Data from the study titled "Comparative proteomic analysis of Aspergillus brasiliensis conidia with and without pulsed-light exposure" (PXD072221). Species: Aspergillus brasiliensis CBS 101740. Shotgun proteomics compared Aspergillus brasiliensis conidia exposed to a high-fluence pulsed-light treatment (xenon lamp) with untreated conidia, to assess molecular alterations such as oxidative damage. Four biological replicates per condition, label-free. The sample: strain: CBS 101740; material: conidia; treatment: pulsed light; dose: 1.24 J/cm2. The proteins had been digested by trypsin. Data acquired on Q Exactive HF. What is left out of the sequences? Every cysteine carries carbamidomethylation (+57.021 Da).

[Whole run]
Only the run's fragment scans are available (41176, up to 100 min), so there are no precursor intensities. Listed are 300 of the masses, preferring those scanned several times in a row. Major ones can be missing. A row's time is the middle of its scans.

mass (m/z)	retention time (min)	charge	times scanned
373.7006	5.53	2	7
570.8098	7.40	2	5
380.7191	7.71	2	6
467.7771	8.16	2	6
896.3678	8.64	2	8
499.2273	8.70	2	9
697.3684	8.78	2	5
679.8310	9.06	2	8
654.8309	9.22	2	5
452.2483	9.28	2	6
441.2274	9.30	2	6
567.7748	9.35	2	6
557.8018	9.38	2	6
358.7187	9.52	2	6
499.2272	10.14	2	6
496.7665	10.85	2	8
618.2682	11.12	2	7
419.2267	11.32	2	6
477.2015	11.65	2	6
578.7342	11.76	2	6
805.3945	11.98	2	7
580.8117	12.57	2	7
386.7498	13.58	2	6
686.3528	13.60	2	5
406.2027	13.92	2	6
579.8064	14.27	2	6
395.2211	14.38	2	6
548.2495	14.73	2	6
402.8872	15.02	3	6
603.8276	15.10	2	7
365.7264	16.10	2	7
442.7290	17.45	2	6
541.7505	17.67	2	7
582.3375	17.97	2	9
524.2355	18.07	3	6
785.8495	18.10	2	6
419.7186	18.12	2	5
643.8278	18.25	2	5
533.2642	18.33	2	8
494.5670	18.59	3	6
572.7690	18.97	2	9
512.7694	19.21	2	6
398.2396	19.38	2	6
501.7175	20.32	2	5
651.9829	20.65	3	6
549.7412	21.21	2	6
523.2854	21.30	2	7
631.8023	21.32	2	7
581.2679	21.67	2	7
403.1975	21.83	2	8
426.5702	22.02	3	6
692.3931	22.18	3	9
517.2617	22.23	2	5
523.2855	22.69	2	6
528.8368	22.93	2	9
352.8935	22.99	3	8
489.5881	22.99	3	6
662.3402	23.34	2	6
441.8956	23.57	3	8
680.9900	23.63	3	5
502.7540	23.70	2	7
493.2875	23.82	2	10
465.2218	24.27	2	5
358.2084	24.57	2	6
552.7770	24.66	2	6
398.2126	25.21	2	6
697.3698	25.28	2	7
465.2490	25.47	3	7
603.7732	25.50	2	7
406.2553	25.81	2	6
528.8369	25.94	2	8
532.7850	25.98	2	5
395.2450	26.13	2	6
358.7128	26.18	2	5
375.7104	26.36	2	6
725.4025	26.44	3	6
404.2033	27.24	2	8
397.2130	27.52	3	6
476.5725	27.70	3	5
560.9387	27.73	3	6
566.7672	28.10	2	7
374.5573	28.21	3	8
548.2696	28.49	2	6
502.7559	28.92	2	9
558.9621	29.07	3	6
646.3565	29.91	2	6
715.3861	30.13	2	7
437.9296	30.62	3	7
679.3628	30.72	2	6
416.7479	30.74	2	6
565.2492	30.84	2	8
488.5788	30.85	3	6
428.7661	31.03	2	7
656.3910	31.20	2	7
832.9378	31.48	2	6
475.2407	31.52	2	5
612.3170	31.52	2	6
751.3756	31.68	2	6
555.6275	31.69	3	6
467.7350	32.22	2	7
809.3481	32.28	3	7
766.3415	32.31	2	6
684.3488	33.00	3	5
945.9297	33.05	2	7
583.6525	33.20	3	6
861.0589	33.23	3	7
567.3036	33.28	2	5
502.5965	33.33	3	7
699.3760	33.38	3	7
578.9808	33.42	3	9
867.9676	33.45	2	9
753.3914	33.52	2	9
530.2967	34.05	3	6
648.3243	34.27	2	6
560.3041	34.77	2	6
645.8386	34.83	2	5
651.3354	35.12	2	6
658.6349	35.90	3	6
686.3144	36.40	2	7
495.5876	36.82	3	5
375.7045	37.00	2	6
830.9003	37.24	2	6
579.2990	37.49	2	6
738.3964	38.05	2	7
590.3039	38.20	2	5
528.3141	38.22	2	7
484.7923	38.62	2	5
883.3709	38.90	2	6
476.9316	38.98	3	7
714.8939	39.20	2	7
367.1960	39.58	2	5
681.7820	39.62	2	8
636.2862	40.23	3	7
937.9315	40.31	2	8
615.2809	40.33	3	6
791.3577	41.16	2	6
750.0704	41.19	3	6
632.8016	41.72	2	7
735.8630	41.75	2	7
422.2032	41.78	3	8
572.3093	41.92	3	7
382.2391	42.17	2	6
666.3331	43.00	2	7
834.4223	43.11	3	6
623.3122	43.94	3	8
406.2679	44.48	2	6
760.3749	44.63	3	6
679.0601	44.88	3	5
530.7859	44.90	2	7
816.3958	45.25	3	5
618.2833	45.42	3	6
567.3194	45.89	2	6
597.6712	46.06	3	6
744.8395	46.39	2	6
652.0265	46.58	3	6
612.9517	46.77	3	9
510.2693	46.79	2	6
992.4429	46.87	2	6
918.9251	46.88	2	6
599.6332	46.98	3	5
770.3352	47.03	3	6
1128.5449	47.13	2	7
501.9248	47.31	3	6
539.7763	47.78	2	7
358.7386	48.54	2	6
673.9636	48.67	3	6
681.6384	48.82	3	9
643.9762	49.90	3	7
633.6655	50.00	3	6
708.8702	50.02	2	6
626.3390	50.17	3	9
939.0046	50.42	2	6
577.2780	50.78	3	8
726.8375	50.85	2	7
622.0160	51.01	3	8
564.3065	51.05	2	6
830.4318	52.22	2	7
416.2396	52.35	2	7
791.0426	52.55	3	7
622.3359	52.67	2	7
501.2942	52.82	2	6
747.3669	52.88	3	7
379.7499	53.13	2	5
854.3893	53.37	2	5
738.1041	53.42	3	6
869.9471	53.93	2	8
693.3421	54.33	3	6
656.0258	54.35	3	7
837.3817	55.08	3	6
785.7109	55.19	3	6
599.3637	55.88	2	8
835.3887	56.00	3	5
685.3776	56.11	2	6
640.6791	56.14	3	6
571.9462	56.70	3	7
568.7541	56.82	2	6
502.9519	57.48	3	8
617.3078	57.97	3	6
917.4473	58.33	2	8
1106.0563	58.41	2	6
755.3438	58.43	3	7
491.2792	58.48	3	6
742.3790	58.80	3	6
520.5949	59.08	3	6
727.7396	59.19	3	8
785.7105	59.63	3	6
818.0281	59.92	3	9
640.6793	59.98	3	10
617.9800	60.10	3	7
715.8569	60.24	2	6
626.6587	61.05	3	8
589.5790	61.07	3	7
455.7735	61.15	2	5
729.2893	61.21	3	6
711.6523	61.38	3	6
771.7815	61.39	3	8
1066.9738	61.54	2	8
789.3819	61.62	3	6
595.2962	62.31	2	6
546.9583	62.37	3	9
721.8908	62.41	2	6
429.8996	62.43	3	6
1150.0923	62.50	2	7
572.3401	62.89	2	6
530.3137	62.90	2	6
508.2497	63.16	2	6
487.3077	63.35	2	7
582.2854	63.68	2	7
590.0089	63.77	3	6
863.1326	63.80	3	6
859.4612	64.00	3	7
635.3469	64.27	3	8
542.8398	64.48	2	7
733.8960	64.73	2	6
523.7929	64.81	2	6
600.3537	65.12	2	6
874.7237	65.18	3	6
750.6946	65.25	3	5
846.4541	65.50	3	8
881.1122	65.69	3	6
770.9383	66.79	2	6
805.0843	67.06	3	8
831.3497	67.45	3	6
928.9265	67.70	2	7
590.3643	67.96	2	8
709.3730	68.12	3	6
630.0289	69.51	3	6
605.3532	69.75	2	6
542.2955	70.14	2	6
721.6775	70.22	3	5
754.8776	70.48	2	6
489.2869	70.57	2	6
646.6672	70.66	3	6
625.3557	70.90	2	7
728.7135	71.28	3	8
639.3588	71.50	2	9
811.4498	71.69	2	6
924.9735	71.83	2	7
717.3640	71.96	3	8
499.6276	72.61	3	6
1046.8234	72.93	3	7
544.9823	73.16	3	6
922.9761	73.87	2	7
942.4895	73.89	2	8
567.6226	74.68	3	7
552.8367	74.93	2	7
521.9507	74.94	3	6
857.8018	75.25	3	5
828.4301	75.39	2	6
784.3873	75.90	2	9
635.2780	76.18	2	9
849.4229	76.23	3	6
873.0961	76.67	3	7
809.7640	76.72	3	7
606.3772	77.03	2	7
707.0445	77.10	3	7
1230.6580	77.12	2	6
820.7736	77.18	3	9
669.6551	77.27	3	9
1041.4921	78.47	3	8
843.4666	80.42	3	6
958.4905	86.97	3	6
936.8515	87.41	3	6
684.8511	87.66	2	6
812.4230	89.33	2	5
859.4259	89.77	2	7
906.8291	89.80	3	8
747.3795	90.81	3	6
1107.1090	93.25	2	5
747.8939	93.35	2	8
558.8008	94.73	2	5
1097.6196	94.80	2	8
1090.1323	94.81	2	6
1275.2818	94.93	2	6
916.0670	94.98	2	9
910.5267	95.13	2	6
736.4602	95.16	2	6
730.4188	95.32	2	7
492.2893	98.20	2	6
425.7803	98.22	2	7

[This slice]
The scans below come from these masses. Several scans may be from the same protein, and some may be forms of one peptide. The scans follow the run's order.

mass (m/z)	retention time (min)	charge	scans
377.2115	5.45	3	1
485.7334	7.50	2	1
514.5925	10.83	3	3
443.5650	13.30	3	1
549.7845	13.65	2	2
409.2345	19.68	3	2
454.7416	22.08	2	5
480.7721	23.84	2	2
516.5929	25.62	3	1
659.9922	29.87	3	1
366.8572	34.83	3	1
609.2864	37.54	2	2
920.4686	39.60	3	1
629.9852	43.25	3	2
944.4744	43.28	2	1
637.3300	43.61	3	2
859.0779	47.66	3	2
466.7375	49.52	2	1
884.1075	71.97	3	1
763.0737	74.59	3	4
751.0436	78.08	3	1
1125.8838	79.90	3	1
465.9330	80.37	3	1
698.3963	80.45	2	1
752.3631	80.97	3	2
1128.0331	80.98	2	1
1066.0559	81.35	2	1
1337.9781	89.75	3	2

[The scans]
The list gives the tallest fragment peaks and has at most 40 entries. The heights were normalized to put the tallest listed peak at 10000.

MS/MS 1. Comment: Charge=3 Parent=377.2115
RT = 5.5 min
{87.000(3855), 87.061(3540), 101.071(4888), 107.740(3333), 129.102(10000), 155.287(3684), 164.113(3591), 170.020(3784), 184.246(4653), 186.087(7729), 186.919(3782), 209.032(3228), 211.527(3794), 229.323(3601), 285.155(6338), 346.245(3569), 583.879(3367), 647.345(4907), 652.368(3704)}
Fragment annotation: 101.071 (immonium Q), 129.102 (a2), 285.155 (b3), 346.245 (y3), 647.345 (y6)
Proposed sequence: VGQVVEGDAKK
P(correct): 90%

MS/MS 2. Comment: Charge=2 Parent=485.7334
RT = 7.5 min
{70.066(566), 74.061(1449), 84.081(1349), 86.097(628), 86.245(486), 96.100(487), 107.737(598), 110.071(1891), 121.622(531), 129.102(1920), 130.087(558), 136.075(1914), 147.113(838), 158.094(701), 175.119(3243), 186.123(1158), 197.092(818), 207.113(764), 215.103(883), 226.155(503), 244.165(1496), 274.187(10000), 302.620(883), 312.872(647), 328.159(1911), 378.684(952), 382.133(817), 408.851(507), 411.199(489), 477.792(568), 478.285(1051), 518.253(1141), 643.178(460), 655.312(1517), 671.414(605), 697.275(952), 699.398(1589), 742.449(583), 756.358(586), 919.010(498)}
Fragment annotation: 74.061 (immonium T), 110.071 (immonium H), 158.094 (y1-NH3), 175.119 (y1), 197.092 (b2-H2O), 215.103 (b2), 274.187 (y2), 328.159 (y5 2+), 378.684 (y6 2+), 382.133 (int. HED), 518.253 (y4), 655.312 (y5), 697.275 (b6), 756.358 (y6)
Proposed sequence: (ac)-ATTHEDVR
P(correct): 99%

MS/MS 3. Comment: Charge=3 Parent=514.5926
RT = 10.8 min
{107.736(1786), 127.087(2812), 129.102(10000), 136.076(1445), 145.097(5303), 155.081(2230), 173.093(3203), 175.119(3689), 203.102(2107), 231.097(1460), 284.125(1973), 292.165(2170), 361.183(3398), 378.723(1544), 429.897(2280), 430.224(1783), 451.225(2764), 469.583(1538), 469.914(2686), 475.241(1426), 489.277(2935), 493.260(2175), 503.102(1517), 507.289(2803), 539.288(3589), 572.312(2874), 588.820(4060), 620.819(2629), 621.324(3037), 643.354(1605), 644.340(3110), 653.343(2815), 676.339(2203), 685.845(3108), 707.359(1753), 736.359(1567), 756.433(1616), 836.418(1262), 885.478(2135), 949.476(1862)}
Fragment annotation: 136.076 (immonium Y), 145.097 (a2), 155.081 (b2-H2O), 173.093 (b2), 175.119 (y1), 284.125 (b3-H2O), 361.183 (y3), 475.241 (y8 2+), 489.277 (y4), 493.260 (precursor-CH4SO 3+), 507.289 (y9-CH4SO 2+), 539.288 (y9 2+), 572.312 (y5-CH4SO), 588.820 (y10-CH4SO 2+), 620.819 (y10 2+), 621.324 (y10 2+ isotope), 643.354 (y6-CH4SO), 676.339 (y11-H2O 2+), 756.433 (y7-CH4SO), 885.478 (y8-CH4SO), 949.476 (y8)
Proposed sequence: ATEYKELAM(ox)KGER
P(correct): 99%

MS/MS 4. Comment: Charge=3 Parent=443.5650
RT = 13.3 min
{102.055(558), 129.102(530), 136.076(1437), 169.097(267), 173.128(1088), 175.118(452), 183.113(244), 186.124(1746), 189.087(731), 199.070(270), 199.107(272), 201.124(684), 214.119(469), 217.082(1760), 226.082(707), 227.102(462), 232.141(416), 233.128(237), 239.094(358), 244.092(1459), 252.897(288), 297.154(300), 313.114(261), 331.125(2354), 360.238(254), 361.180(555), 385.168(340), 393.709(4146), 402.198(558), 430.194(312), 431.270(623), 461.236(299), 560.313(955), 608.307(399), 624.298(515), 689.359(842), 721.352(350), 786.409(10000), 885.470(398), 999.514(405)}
Fragment annotation: 102.055 (immonium E), 173.128 (a2), 175.118 (y1), 183.113 (b2-H2O), 186.124 (int. KG), 189.087 (int. SE-CO), 199.070 (int. SE-H2O), 199.107 (int. PE-CO), 201.124 (b2), 214.119 (int. NV), 217.082 (int. SE), 226.082 (int. EN-H2O), 227.102 (int. PE), 232.141 (y2), 244.092 (int. EN), 313.114 (int. SEN-H2O), 331.125 (int. SEN), 360.238 (y3), 393.709 (y7 2+), 430.194 (int. SENV), 431.270 (y4), 560.313 (y5), 608.307 (y11 2+), 689.359 (y6), 786.409 (y7), 885.470 (y8), 999.514 (y9)
Proposed sequence: ISENVPEEAKGR
P(correct): 99%

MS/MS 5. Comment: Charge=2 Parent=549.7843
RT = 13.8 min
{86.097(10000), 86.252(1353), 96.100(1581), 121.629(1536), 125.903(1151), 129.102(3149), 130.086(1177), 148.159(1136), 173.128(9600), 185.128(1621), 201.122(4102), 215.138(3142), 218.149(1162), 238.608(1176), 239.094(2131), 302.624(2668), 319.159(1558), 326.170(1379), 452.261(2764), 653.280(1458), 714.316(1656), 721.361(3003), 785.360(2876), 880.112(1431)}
Fragment annotation: 86.097 (immonium L/I), 129.102 (y1-H2O), 130.086 (y1-NH3), 173.128 (a2), 185.128 (int. IA), 201.122 (b2), 218.149 (y2), 452.261 (y4), 714.316 (y6), 721.361 (y7-CH4SO), 785.360 (y7)
Proposed sequence: SLIADM(ox)PHAK
P(correct): 99%

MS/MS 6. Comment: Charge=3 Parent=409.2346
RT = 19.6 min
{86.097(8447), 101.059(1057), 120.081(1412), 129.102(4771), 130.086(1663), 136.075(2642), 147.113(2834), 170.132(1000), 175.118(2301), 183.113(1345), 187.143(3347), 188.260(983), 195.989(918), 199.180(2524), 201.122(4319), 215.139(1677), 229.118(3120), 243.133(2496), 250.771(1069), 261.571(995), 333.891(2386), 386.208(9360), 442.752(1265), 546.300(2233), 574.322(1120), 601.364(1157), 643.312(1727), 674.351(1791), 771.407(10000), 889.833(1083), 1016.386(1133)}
Fragment annotation: 86.097 (immonium L/I), 129.102 (y1-H2O), 130.086 (y1-NH3), 147.113 (y1), 201.122 (a2), 215.139 (int. EL-CO), 229.118 (b2), 243.133 (int. EL), 386.208 (y6 2+), 442.752 (y7 2+), 546.300 (y4), 674.351 (y5), 771.407 (y6)
Proposed sequence: VELIPQNERK
P(correct): 99%

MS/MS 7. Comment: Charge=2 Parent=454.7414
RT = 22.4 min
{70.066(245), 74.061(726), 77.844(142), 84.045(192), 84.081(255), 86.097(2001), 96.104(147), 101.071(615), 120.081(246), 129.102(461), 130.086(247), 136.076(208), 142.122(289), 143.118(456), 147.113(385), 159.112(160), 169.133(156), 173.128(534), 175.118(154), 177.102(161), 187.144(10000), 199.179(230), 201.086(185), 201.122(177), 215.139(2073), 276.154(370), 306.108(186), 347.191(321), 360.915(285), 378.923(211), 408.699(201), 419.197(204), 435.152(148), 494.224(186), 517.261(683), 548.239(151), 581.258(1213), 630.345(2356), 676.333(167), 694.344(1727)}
Fragment annotation: 74.061 (a1), 84.045 (immonium E-H2O), 84.081 (immonium K-NH3), 86.097 (immonium L/I), 129.102 (y1-H2O), 130.086 (y1-NH3), 147.113 (y1), 173.128 (int. LS-CO), 187.144 (a2), 201.086 (int. AE), 201.122 (int. LS), 215.139 (b2), 276.154 (y2), 306.108 (int. SM(ox)A), 347.191 (y3), 419.197 (int. LSM(ox)A), 435.152 (int. SM(ox)AE), 494.224 (y4), 517.261 (y5-CH4SO), 581.258 (y5), 630.345 (y6-CH4SO), 676.333 (y6-H2O), 694.344 (y6)
Proposed sequence: TLLSM(ox)AEK
P(correct): 99%

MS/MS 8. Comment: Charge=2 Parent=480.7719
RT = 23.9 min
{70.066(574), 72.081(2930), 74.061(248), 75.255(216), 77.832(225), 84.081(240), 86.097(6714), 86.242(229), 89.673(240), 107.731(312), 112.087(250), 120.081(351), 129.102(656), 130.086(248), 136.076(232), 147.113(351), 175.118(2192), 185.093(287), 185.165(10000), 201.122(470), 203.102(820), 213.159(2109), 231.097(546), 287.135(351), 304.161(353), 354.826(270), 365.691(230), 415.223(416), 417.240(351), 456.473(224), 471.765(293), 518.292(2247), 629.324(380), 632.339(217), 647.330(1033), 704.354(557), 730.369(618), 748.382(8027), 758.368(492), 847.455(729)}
Fragment annotation: 72.081 (immonium V), 74.061 (immonium T), 86.097 (immonium L/I), 112.087 (immonium R-NH3), 175.118 (y1), 185.165 (a2), 201.122 (int. VT), 203.102 (int. TE-CO), 213.159 (b2), 231.097 (int. TE), 287.135 (y2-NH3), 304.161 (y2), 365.691 (y6-H2O 2+), 415.223 (y7-H2O 2+), 471.765 (precursor-H2O 2+), 518.292 (y4), 629.324 (y5-H2O), 647.330 (y5), 730.369 (y6-H2O), 748.382 (y6), 847.455 (y7)
Proposed sequence: LVTETIER
P(correct): 99%

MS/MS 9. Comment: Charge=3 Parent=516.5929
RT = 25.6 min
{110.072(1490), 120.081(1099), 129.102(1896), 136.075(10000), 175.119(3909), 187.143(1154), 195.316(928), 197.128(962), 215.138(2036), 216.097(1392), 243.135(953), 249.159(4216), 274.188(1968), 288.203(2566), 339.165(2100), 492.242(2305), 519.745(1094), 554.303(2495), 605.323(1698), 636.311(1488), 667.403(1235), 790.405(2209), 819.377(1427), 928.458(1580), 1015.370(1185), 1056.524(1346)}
Fragment annotation: 110.072 (immonium H), 136.075 (immonium Y), 175.119 (y1), 187.143 (int. TL-CO), 197.128 (int. TL-H2O), 215.138 (int. TL), 216.097 (int. SQ), 243.135 (int. EI), 249.159 (a2), 288.203 (y2), 492.242 (b4), 554.303 (y4), 636.311 (y10 2+), 928.458 (y7), 1056.524 (y8)
Proposed sequence: YLSQQCTLHEIR
P(correct): 99%

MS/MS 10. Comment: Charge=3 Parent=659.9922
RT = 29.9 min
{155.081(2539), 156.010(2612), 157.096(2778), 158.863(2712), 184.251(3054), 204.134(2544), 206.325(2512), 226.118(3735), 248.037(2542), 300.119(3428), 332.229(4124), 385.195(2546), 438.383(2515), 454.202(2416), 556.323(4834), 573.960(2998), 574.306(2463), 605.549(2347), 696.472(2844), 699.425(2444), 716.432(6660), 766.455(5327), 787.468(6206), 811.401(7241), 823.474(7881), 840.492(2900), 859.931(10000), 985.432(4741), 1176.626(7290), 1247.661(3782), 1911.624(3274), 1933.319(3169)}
Fragment annotation: 204.134 (y2), 300.119 (int. PSD), 332.229 (y3), 716.432 (y7), 787.468 (y8), 811.401 (y18 2+), 840.492 (y9-H2O), 859.931 (y19 2+), 1176.626 (y13), 1247.661 (y14)
Proposed sequence: GAMPSDTAAGSSSAAGLVDKGK
P(correct): 90%

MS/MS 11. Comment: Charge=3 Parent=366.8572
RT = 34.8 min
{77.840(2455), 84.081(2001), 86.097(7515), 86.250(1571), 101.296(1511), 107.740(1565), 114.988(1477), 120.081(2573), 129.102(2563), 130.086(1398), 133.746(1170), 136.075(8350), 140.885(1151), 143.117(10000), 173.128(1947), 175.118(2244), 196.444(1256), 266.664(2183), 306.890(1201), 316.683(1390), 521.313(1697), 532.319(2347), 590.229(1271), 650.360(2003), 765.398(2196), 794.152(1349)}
Fragment annotation: 84.081 (immonium K-NH3), 86.097 (immonium L/I), 120.081 (immonium F), 136.075 (immonium Y), 143.117 (a2), 175.118 (y1), 316.683 (y5-H2O 2+), 521.313 (y4), 650.360 (y5), 765.398 (y6)
Proposed sequence: GIYDEFAKR
P(correct): 95%

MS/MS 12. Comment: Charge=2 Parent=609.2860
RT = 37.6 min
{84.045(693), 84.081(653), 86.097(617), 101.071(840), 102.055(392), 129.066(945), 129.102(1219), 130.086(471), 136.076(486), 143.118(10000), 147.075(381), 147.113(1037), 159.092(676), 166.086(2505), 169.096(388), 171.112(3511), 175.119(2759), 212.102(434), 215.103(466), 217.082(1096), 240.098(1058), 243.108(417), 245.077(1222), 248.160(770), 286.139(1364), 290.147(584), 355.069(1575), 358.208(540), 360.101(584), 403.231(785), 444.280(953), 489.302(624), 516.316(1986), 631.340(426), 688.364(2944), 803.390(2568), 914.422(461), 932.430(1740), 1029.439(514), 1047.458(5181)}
Fragment annotation: 84.045 (immonium E-H2O), 86.097 (immonium L/I), 102.055 (immonium E), 143.118 (a2), 171.112 (b2), 175.119 (y1), 215.103 (int. VD), 217.082 (int. DE-CO), 245.077 (int. DE), 286.139 (b3), 290.147 (y2), 360.101 (int. DED), 403.231 (y3), 516.316 (y4), 631.340 (y5), 688.364 (y6), 803.390 (y7), 914.422 (y8-H2O), 932.430 (y8), 1029.439 (y9-H2O), 1047.458 (y9)
Proposed sequence: AVDEDGDILDR
P(correct): 99%

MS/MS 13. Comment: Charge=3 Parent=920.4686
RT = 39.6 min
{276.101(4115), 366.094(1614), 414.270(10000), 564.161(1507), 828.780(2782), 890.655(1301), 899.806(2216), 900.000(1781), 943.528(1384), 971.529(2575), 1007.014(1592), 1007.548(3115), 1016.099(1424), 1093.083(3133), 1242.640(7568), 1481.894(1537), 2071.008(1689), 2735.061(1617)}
Fragment annotation: 276.101 (b3), 414.270 (y4), 971.529 (y21 2+), 1093.083 (y24 2+), 1242.640 (y27 2+), 1481.894 (y15)
Proposed sequence: GAM(ox)PSDTAAGSSSAAGLVDKGKEAAVPLGK
P(correct): 60%

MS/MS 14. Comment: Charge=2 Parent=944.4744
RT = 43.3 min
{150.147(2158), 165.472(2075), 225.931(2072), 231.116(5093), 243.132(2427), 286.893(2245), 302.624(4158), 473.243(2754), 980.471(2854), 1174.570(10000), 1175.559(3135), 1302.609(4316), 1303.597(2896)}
Fragment annotation: 231.116 (b2), 243.132 (int. IE), 473.243 (b4), 980.471 (y8), 1174.570 (y10), 1302.609 (y11)
Proposed sequence: MVIEIQGHSDYQQAIR
P(correct): 90%

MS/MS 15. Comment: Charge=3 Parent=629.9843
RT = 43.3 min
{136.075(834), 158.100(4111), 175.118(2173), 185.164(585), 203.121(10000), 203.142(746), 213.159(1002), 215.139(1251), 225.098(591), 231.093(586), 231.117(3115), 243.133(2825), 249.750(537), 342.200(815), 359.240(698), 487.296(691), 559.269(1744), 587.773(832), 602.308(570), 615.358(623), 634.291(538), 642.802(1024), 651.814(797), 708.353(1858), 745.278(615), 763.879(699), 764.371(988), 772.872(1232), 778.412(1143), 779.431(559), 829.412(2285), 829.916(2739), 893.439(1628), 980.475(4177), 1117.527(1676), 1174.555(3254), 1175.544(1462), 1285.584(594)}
Same neutral mass as scan 14, at another charge and at about the same time. The peaks in common include scan 14's b2, y8 and y10.
Fragment annotation: 136.075 (immonium Y), 175.118 (y1), 185.164 (int. VI-CO), 203.121 (a2), 213.159 (int. VI), 215.139 (int. IE-CO), 225.098 (int. HS), 231.117 (b2), 243.133 (int. IE), 342.200 (int. VIE), 359.240 (y3), 487.296 (y4), 559.269 (y9 2+), 587.773 (y10 2+), 615.358 (y5), 642.802 (y11-H2O 2+), 651.814 (y11 2+), 708.353 (y12 2+), 763.879 (y13-H2O 2+), 764.371 (y13-NH3 2+), 772.872 (y13 2+), 778.412 (y6), 829.412 (y14 2+), 829.916 (y14 2+ isotope), 893.439 (y7), 980.475 (y8), 1117.527 (y9), 1174.555 (y10), 1285.584 (y11-NH3)
Proposed sequence: MVIEIQGHSDYQQAIR
P(correct): 99%

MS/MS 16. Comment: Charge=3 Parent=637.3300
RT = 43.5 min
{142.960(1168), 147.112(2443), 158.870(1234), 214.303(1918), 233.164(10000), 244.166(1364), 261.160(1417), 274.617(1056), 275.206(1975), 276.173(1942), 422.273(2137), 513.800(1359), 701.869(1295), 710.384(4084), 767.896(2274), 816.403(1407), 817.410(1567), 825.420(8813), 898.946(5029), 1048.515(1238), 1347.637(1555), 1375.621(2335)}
Fragment annotation: 147.112 (y1), 233.164 (a2), 261.160 (b2), 275.206 (y2), 422.273 (y3), 701.869 (y13-NH3 2+), 710.384 (y13 2+), 767.896 (y14 2+), 816.403 (y15-H2O 2+), 817.410 (b7), 825.420 (y15 2+), 898.946 (y16 2+)
Proposed sequence: LFDDLGRDNSGNIAFKK
P(correct): 99%

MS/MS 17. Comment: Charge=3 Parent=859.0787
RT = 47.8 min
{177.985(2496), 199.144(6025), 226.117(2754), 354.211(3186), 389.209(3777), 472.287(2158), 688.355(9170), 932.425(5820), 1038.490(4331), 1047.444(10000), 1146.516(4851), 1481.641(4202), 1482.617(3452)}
Fragment annotation: 199.144 (b2), 226.117 (int. PQ), 354.211 (int. PQK), 389.209 (y3), 688.355 (y6), 932.425 (y8), 1038.490 (y18 2+), 1047.444 (y9), 1146.516 (y10), 1481.641 (y13)
Proposed sequence: VVEGDPQKLQGYDVDEDGEIVDR
P(correct): 90%

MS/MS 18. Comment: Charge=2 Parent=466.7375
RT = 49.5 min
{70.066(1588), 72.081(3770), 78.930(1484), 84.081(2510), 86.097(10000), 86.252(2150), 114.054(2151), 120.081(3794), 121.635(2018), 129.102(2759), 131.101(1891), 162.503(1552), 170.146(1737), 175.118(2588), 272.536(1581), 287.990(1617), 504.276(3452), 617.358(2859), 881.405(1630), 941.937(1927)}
Fragment annotation: 86.097 (immonium L/I), 114.054 (b1), 175.118 (y1), 504.276 (y4), 617.358 (y5)
Proposed sequence: (ac)-ASDLDTIR
P(correct): 98%

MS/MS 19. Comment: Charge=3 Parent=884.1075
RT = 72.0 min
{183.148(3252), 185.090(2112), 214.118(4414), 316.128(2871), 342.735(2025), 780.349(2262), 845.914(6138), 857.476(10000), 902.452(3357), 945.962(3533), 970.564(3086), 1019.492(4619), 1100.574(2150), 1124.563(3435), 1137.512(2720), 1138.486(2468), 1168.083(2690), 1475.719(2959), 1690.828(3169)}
Fragment annotation: 185.090 (int. SP), 316.128 (b2), 845.914 (y17 2+), 857.476 (y8), 902.452 (y18 2+), 945.962 (y19 2+), 970.564 (y9), 1019.492 (y20 2+), 1124.563 (y22 2+), 1168.083 (y23 2+), 1475.719 (y14), 1690.828 (y17)
Proposed sequence: WESPIFSIGSASESSDIPKAGDITR
P(correct): 90%

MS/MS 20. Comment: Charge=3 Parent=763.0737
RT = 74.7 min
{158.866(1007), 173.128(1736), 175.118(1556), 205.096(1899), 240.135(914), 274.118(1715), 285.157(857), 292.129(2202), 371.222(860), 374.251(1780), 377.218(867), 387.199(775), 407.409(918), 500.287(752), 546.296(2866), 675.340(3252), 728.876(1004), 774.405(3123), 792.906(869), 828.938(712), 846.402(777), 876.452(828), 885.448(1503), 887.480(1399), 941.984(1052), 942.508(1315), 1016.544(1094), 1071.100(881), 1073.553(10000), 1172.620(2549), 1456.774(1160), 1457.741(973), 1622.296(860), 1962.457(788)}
Fragment annotation: 175.118 (y1), 205.096 (b2), 274.118 (b3-H2O), 292.129 (b3), 374.251 (y3), 387.199 (b4-H2O), 500.287 (b5-H2O), 546.296 (y5), 675.340 (y6), 728.876 (y14 2+), 774.405 (y7), 792.906 (y15 2+), 876.452 (y17-H2O 2+), 885.448 (y17 2+), 887.480 (y8), 941.984 (y18 2+), 1016.544 (y9), 1073.553 (y10), 1172.620 (y11), 1456.774 (y14)
Proposed sequence: FGSILNAQGNLVGELVEGDAKR
P(correct): 99%

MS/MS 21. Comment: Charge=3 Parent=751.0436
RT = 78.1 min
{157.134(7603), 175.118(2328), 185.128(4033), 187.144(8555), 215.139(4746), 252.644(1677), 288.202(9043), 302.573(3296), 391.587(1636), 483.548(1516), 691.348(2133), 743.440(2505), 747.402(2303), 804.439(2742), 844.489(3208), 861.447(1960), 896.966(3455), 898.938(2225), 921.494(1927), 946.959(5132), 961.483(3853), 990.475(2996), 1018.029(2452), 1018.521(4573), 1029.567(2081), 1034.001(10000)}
Fragment annotation: 157.134 (a2), 175.118 (y1), 185.128 (b2), 187.144 (int. TL-CO), 215.139 (int. TL), 288.202 (y2), 743.440 (y6), 844.489 (y7), 946.959 (y17 2+), 990.475 (y18 2+), 1029.567 (y9), 1034.001 (y19 2+)
Proposed sequence: ALSSPSQELSAEGQTLVQDLR plus a sodium ion in place of a proton (+21.982 Da), site not determined
P(correct): 40%

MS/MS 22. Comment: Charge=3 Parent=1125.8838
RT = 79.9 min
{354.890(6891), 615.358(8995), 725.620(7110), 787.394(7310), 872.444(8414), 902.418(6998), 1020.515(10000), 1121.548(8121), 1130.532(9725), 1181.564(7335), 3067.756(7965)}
Fragment annotation: 787.394 (y8), 872.444 (b15 2+), 902.418 (y9), 1130.532 (y11)
Proposed sequence: KDLTRPFQEGIDLMVN(deam)GSGWVEDGDGNIVGR
P(correct): 40%
Lower-ranked matches: KDLTRPFQEGIDLMVNGSGWVEDGDGNIVGR with an M+1 precursor - 15%
The 1 Da shift has two readings: isotope or deamidation.

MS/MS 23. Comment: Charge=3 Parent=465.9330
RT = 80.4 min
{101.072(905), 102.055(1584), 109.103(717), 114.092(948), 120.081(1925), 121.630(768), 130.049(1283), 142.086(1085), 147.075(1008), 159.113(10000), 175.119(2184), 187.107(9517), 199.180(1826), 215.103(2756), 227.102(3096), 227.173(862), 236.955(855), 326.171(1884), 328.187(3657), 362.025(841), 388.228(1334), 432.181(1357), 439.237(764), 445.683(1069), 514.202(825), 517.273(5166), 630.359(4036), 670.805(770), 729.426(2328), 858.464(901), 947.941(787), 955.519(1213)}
Fragment annotation: 102.055 (immonium E), 175.119 (y1), 187.107 (a2), 215.103 (b2), 227.102 (int. PE), 326.171 (int. PEV), 328.187 (b3), 388.228 (y3), 517.273 (y4), 630.359 (y5), 729.426 (y6), 858.464 (y7), 955.519 (y8)
Proposed sequence: DVILPEVLENVR
P(correct): 99%

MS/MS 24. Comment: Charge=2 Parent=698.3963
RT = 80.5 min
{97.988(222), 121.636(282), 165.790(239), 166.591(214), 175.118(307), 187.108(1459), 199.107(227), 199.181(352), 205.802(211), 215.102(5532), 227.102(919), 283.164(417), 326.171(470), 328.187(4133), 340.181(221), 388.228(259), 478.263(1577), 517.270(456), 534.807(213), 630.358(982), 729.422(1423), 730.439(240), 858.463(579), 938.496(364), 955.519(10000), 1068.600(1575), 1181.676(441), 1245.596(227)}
The same neutral mass as scan 23, at another charge and at about the same time. Shared peaks include that scan's b3, y1, y3, y4, y5, y6, y7 and y8.
Fragment annotation: 175.118 (y1), 187.108 (a2), 199.107 (int. PE-CO), 215.102 (b2), 227.102 (int. PE), 326.171 (int. PEV), 328.187 (b3), 388.228 (y3), 478.263 (y8 2+), 517.270 (y4), 534.807 (y9 2+), 630.358 (y5), 729.422 (y6), 858.463 (y7), 938.496 (y8-NH3), 955.519 (y8), 1068.600 (y9), 1181.676 (y10)
Proposed sequence: DVILPEVLENVR
P(correct): 99%

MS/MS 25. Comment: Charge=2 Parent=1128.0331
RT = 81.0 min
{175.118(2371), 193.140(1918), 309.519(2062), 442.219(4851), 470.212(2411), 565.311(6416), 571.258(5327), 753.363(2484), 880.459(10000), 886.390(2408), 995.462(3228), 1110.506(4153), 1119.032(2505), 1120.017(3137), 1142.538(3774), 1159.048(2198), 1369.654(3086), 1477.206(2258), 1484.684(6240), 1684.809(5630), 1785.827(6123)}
Fragment annotation: 175.118 (y1), 442.219 (a4), 470.212 (b4), 565.311 (y4), 571.258 (b5), 753.363 (b7-H2O), 880.459 (y7), 886.390 (b8), 995.462 (y8), 1119.032 (precursor-H2O 2+), 1142.538 (y9), 1369.654 (y11), 1484.684 (y12), 1684.809 (y14), 1785.827 (y15)
Proposed sequence: FANHTSLDNLFDSLDNIYR
P(correct): 90%

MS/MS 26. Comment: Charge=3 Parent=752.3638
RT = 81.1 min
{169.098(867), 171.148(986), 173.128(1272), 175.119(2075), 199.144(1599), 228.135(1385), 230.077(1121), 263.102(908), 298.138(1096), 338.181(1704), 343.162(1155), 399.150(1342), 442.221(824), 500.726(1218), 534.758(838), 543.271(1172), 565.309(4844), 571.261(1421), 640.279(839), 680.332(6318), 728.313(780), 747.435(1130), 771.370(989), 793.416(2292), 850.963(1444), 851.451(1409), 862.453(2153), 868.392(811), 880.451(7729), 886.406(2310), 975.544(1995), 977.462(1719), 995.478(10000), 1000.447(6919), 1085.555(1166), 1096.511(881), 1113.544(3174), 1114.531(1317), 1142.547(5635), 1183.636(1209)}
The same neutral mass as scan 25, in a different charge state and at about the same time. Recurring here: scan 25's b5, b8, y1, y4, y7, y8 and y9.
Fragment annotation: 175.119 (y1), 228.135 (int. NL), 230.077 (int. DN), 263.102 (int. FD), 338.181 (y2), 343.162 (int. LDN), 500.726 (b9 2+), 565.309 (y4), 571.261 (b5), 640.279 (b6-H2O), 680.332 (y5), 771.370 (b7), 793.416 (y6), 868.392 (b8-H2O), 880.451 (y7), 886.406 (b8), 977.462 (y8-H2O), 995.478 (y8), 1000.447 (b9), 1096.511 (b10-NH3), 1142.547 (y9)
Proposed sequence: FANHTSLDNLFDSLDNIYR
P(correct): 99%

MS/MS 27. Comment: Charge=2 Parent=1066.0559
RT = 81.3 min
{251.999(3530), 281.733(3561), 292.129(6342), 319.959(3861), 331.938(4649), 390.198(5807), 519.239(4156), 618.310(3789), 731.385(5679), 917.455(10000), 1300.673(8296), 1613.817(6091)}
Against scan 20, the neutral mass is about 156.10 Da lighter. The peaks in common include scan 20's b3. Shifted by that mass: that scan's y5 to 390.198 (y4 here), y6 to 519.239 (y5 here), y7 to 618.310 (y6 here), y8 to 731.385 (y7 here), y10 to 917.455 (y9 here).
Fragment annotation: 292.129 (b3), 390.198 (y4), 519.239 (y5), 618.310 (y6), 731.385 (y7), 917.455 (y9), 1300.673 (y13), 1613.817 (y16)
Proposed sequence: FGSILNAQGNLVGELVEGDAK
P(correct): 90%

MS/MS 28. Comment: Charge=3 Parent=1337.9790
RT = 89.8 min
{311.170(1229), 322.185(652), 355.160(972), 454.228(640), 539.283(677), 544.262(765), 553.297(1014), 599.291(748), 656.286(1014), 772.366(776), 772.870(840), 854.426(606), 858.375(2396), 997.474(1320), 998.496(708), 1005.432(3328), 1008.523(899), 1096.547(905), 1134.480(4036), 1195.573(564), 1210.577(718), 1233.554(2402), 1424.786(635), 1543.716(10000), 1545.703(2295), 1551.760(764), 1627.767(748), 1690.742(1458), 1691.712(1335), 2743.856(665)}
Fragment annotation: 311.170 (int. PNV), 322.185 (y2), 355.160 (int. DPAA), 454.228 (int. PAADV), 539.283 (int. PNVVE), 544.262 (b5), 553.297 (int. PAADVV), 599.291 (y4), 772.366 (y13 2+), 772.870 (y13 2+ isotope), 858.375 (y7), 997.474 (b10), 1005.432 (y8), 1096.547 (b11), 1134.480 (y9), 1233.554 (y10), 1543.716 (y13), 1551.760 (b15), 1690.742 (y14)
Proposed sequence: IEVSDPAADVVVENLVIESDNLM(ox)PNVVEFGSDNYFR
P(correct): 90%

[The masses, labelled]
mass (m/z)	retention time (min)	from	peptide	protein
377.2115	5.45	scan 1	VGQVVEGDAKK	DUF6987 domain-containing protein (A0A1L9UDQ2)
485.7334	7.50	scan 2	(ac)-ATTHEDVR	DUF6987 domain-containing protein (A0A1L9UDQ2)
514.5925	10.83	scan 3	ATEYKELAM(ox)KGER	Uncharacterized protein (A0A1L9USW0)
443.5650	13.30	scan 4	ISENVPEEAKGR	Uncharacterized protein (A0A1L9USW0)
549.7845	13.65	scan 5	SLIADM(ox)PHAK	DUF6987 domain-containing protein (A0A1L9UDQ2)
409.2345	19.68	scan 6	VELIPQNERK	DUF6987 domain-containing protein (A0A1L9UDQ2)
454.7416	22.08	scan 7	TLLSM(ox)AEK	Uncharacterized protein (A0A1L9USW0)
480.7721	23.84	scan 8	LVTETIER	DUF6987 domain-containing protein (A0A1L9UDQ2)
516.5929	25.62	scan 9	YLSQQCTLHEIR	proteasome endopeptidase complex (A0A1L9V1B4)
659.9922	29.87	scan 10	GAMPSDTAAGSSSAAGLVDKGK	DUF6987 domain-containing protein (A0A1L9UDQ2)
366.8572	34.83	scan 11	GIYDEFAKR	Succinate-semialdehyde dehydrogenase (A0A1L9UHW1)
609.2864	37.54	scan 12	AVDEDGDILDR	DUF6987 domain-containing protein (A0A1L9UDQ2)
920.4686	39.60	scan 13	GAM(ox)PSDTAAGSSSAAGLVDKGKEAAVPLGK (uncertain)	DUF6987 domain-containing protein (A0A1L9UDQ2), if the peptide is right
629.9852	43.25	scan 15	MVIEIQGHSDYQQAIR	Uncharacterized protein (A0A1L9USW0)
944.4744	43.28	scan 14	MVIEIQGHSDYQQAIR	Uncharacterized protein (A0A1L9USW0)
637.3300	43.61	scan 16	LFDDLGRDNSGNIAFKK	Uncharacterized protein (A0A1L9USW0)
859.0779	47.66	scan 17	VVEGDPQKLQGYDVDEDGEIVDR	DUF6987 domain-containing protein (A0A1L9UDQ2)
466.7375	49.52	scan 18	(ac)-ASDLDTIR	Ca3427-like PBP 2 domain-containing protein (A0A1L9UCF9)
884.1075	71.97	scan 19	WESPIFSIGSASESSDIPKAGDITR	Uncharacterized protein (A0A1L9USW0)
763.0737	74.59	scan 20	FGSILNAQGNLVGELVEGDAKR	DUF6987 domain-containing protein (A0A1L9UDQ2)
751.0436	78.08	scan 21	ALSSPSQELSAEGQTLVQDLR with a sodium ion in place of a proton (+21.982 Da) (unlocalised) (only a guess)	Uncharacterized protein (A0A1L9USW0), if the peptide is right
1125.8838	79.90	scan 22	KDLTRPFQEGIDLMVN(deam)GSGWVEDGDGNIVGR (only a guess)	DUF6987 domain-containing protein (A0A1L9UDQ2), if the peptide is right
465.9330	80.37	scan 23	DVILPEVLENVR	Uncharacterized protein (A0A1L9USW0)
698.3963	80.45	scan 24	DVILPEVLENVR	Uncharacterized protein (A0A1L9USW0)
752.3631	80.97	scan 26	FANHTSLDNLFDSLDNIYR	Uncharacterized protein (A0A1L9USW0)
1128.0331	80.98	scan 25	FANHTSLDNLFDSLDNIYR	Uncharacterized protein (A0A1L9USW0)
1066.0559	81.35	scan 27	FGSILNAQGNLVGELVEGDAK	DUF6987 domain-containing protein (A0A1L9UDQ2)
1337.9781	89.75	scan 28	IEVSDPAADVVVENLVIESDNLM(ox)PNVVEFGSDNYFR	Uncharacterized protein (A0A1L9USW0)

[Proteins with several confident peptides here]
- Scans 1, 2, 5, 6, 8, 10, 12, 17, 20 and 27: 10 peptides of DUF6987 domain-containing protein (ASPBRDRAFT_130294, A0A1L9UDQ2). These scans cover residues 2-9, 132-153, 329-350, 410-420, 425-435, 518-527, 558-580, 930-937 and 940-949 of its 1026 residues. Scans 13 and 22 may belong here too.
- Scans 3, 4, 7, 14, 15, 16, 19, 23, 24, 25, 26 and 28: 9 peptides of Uncharacterized protein (ASPBRDRAFT_119451, A0A1L9USW0). These scans cover residues 254-265, 296-319, 358-376, 463-479, 487-498, 505-540 and 750-787 of its 909 residues. Scan 21 may belong here too.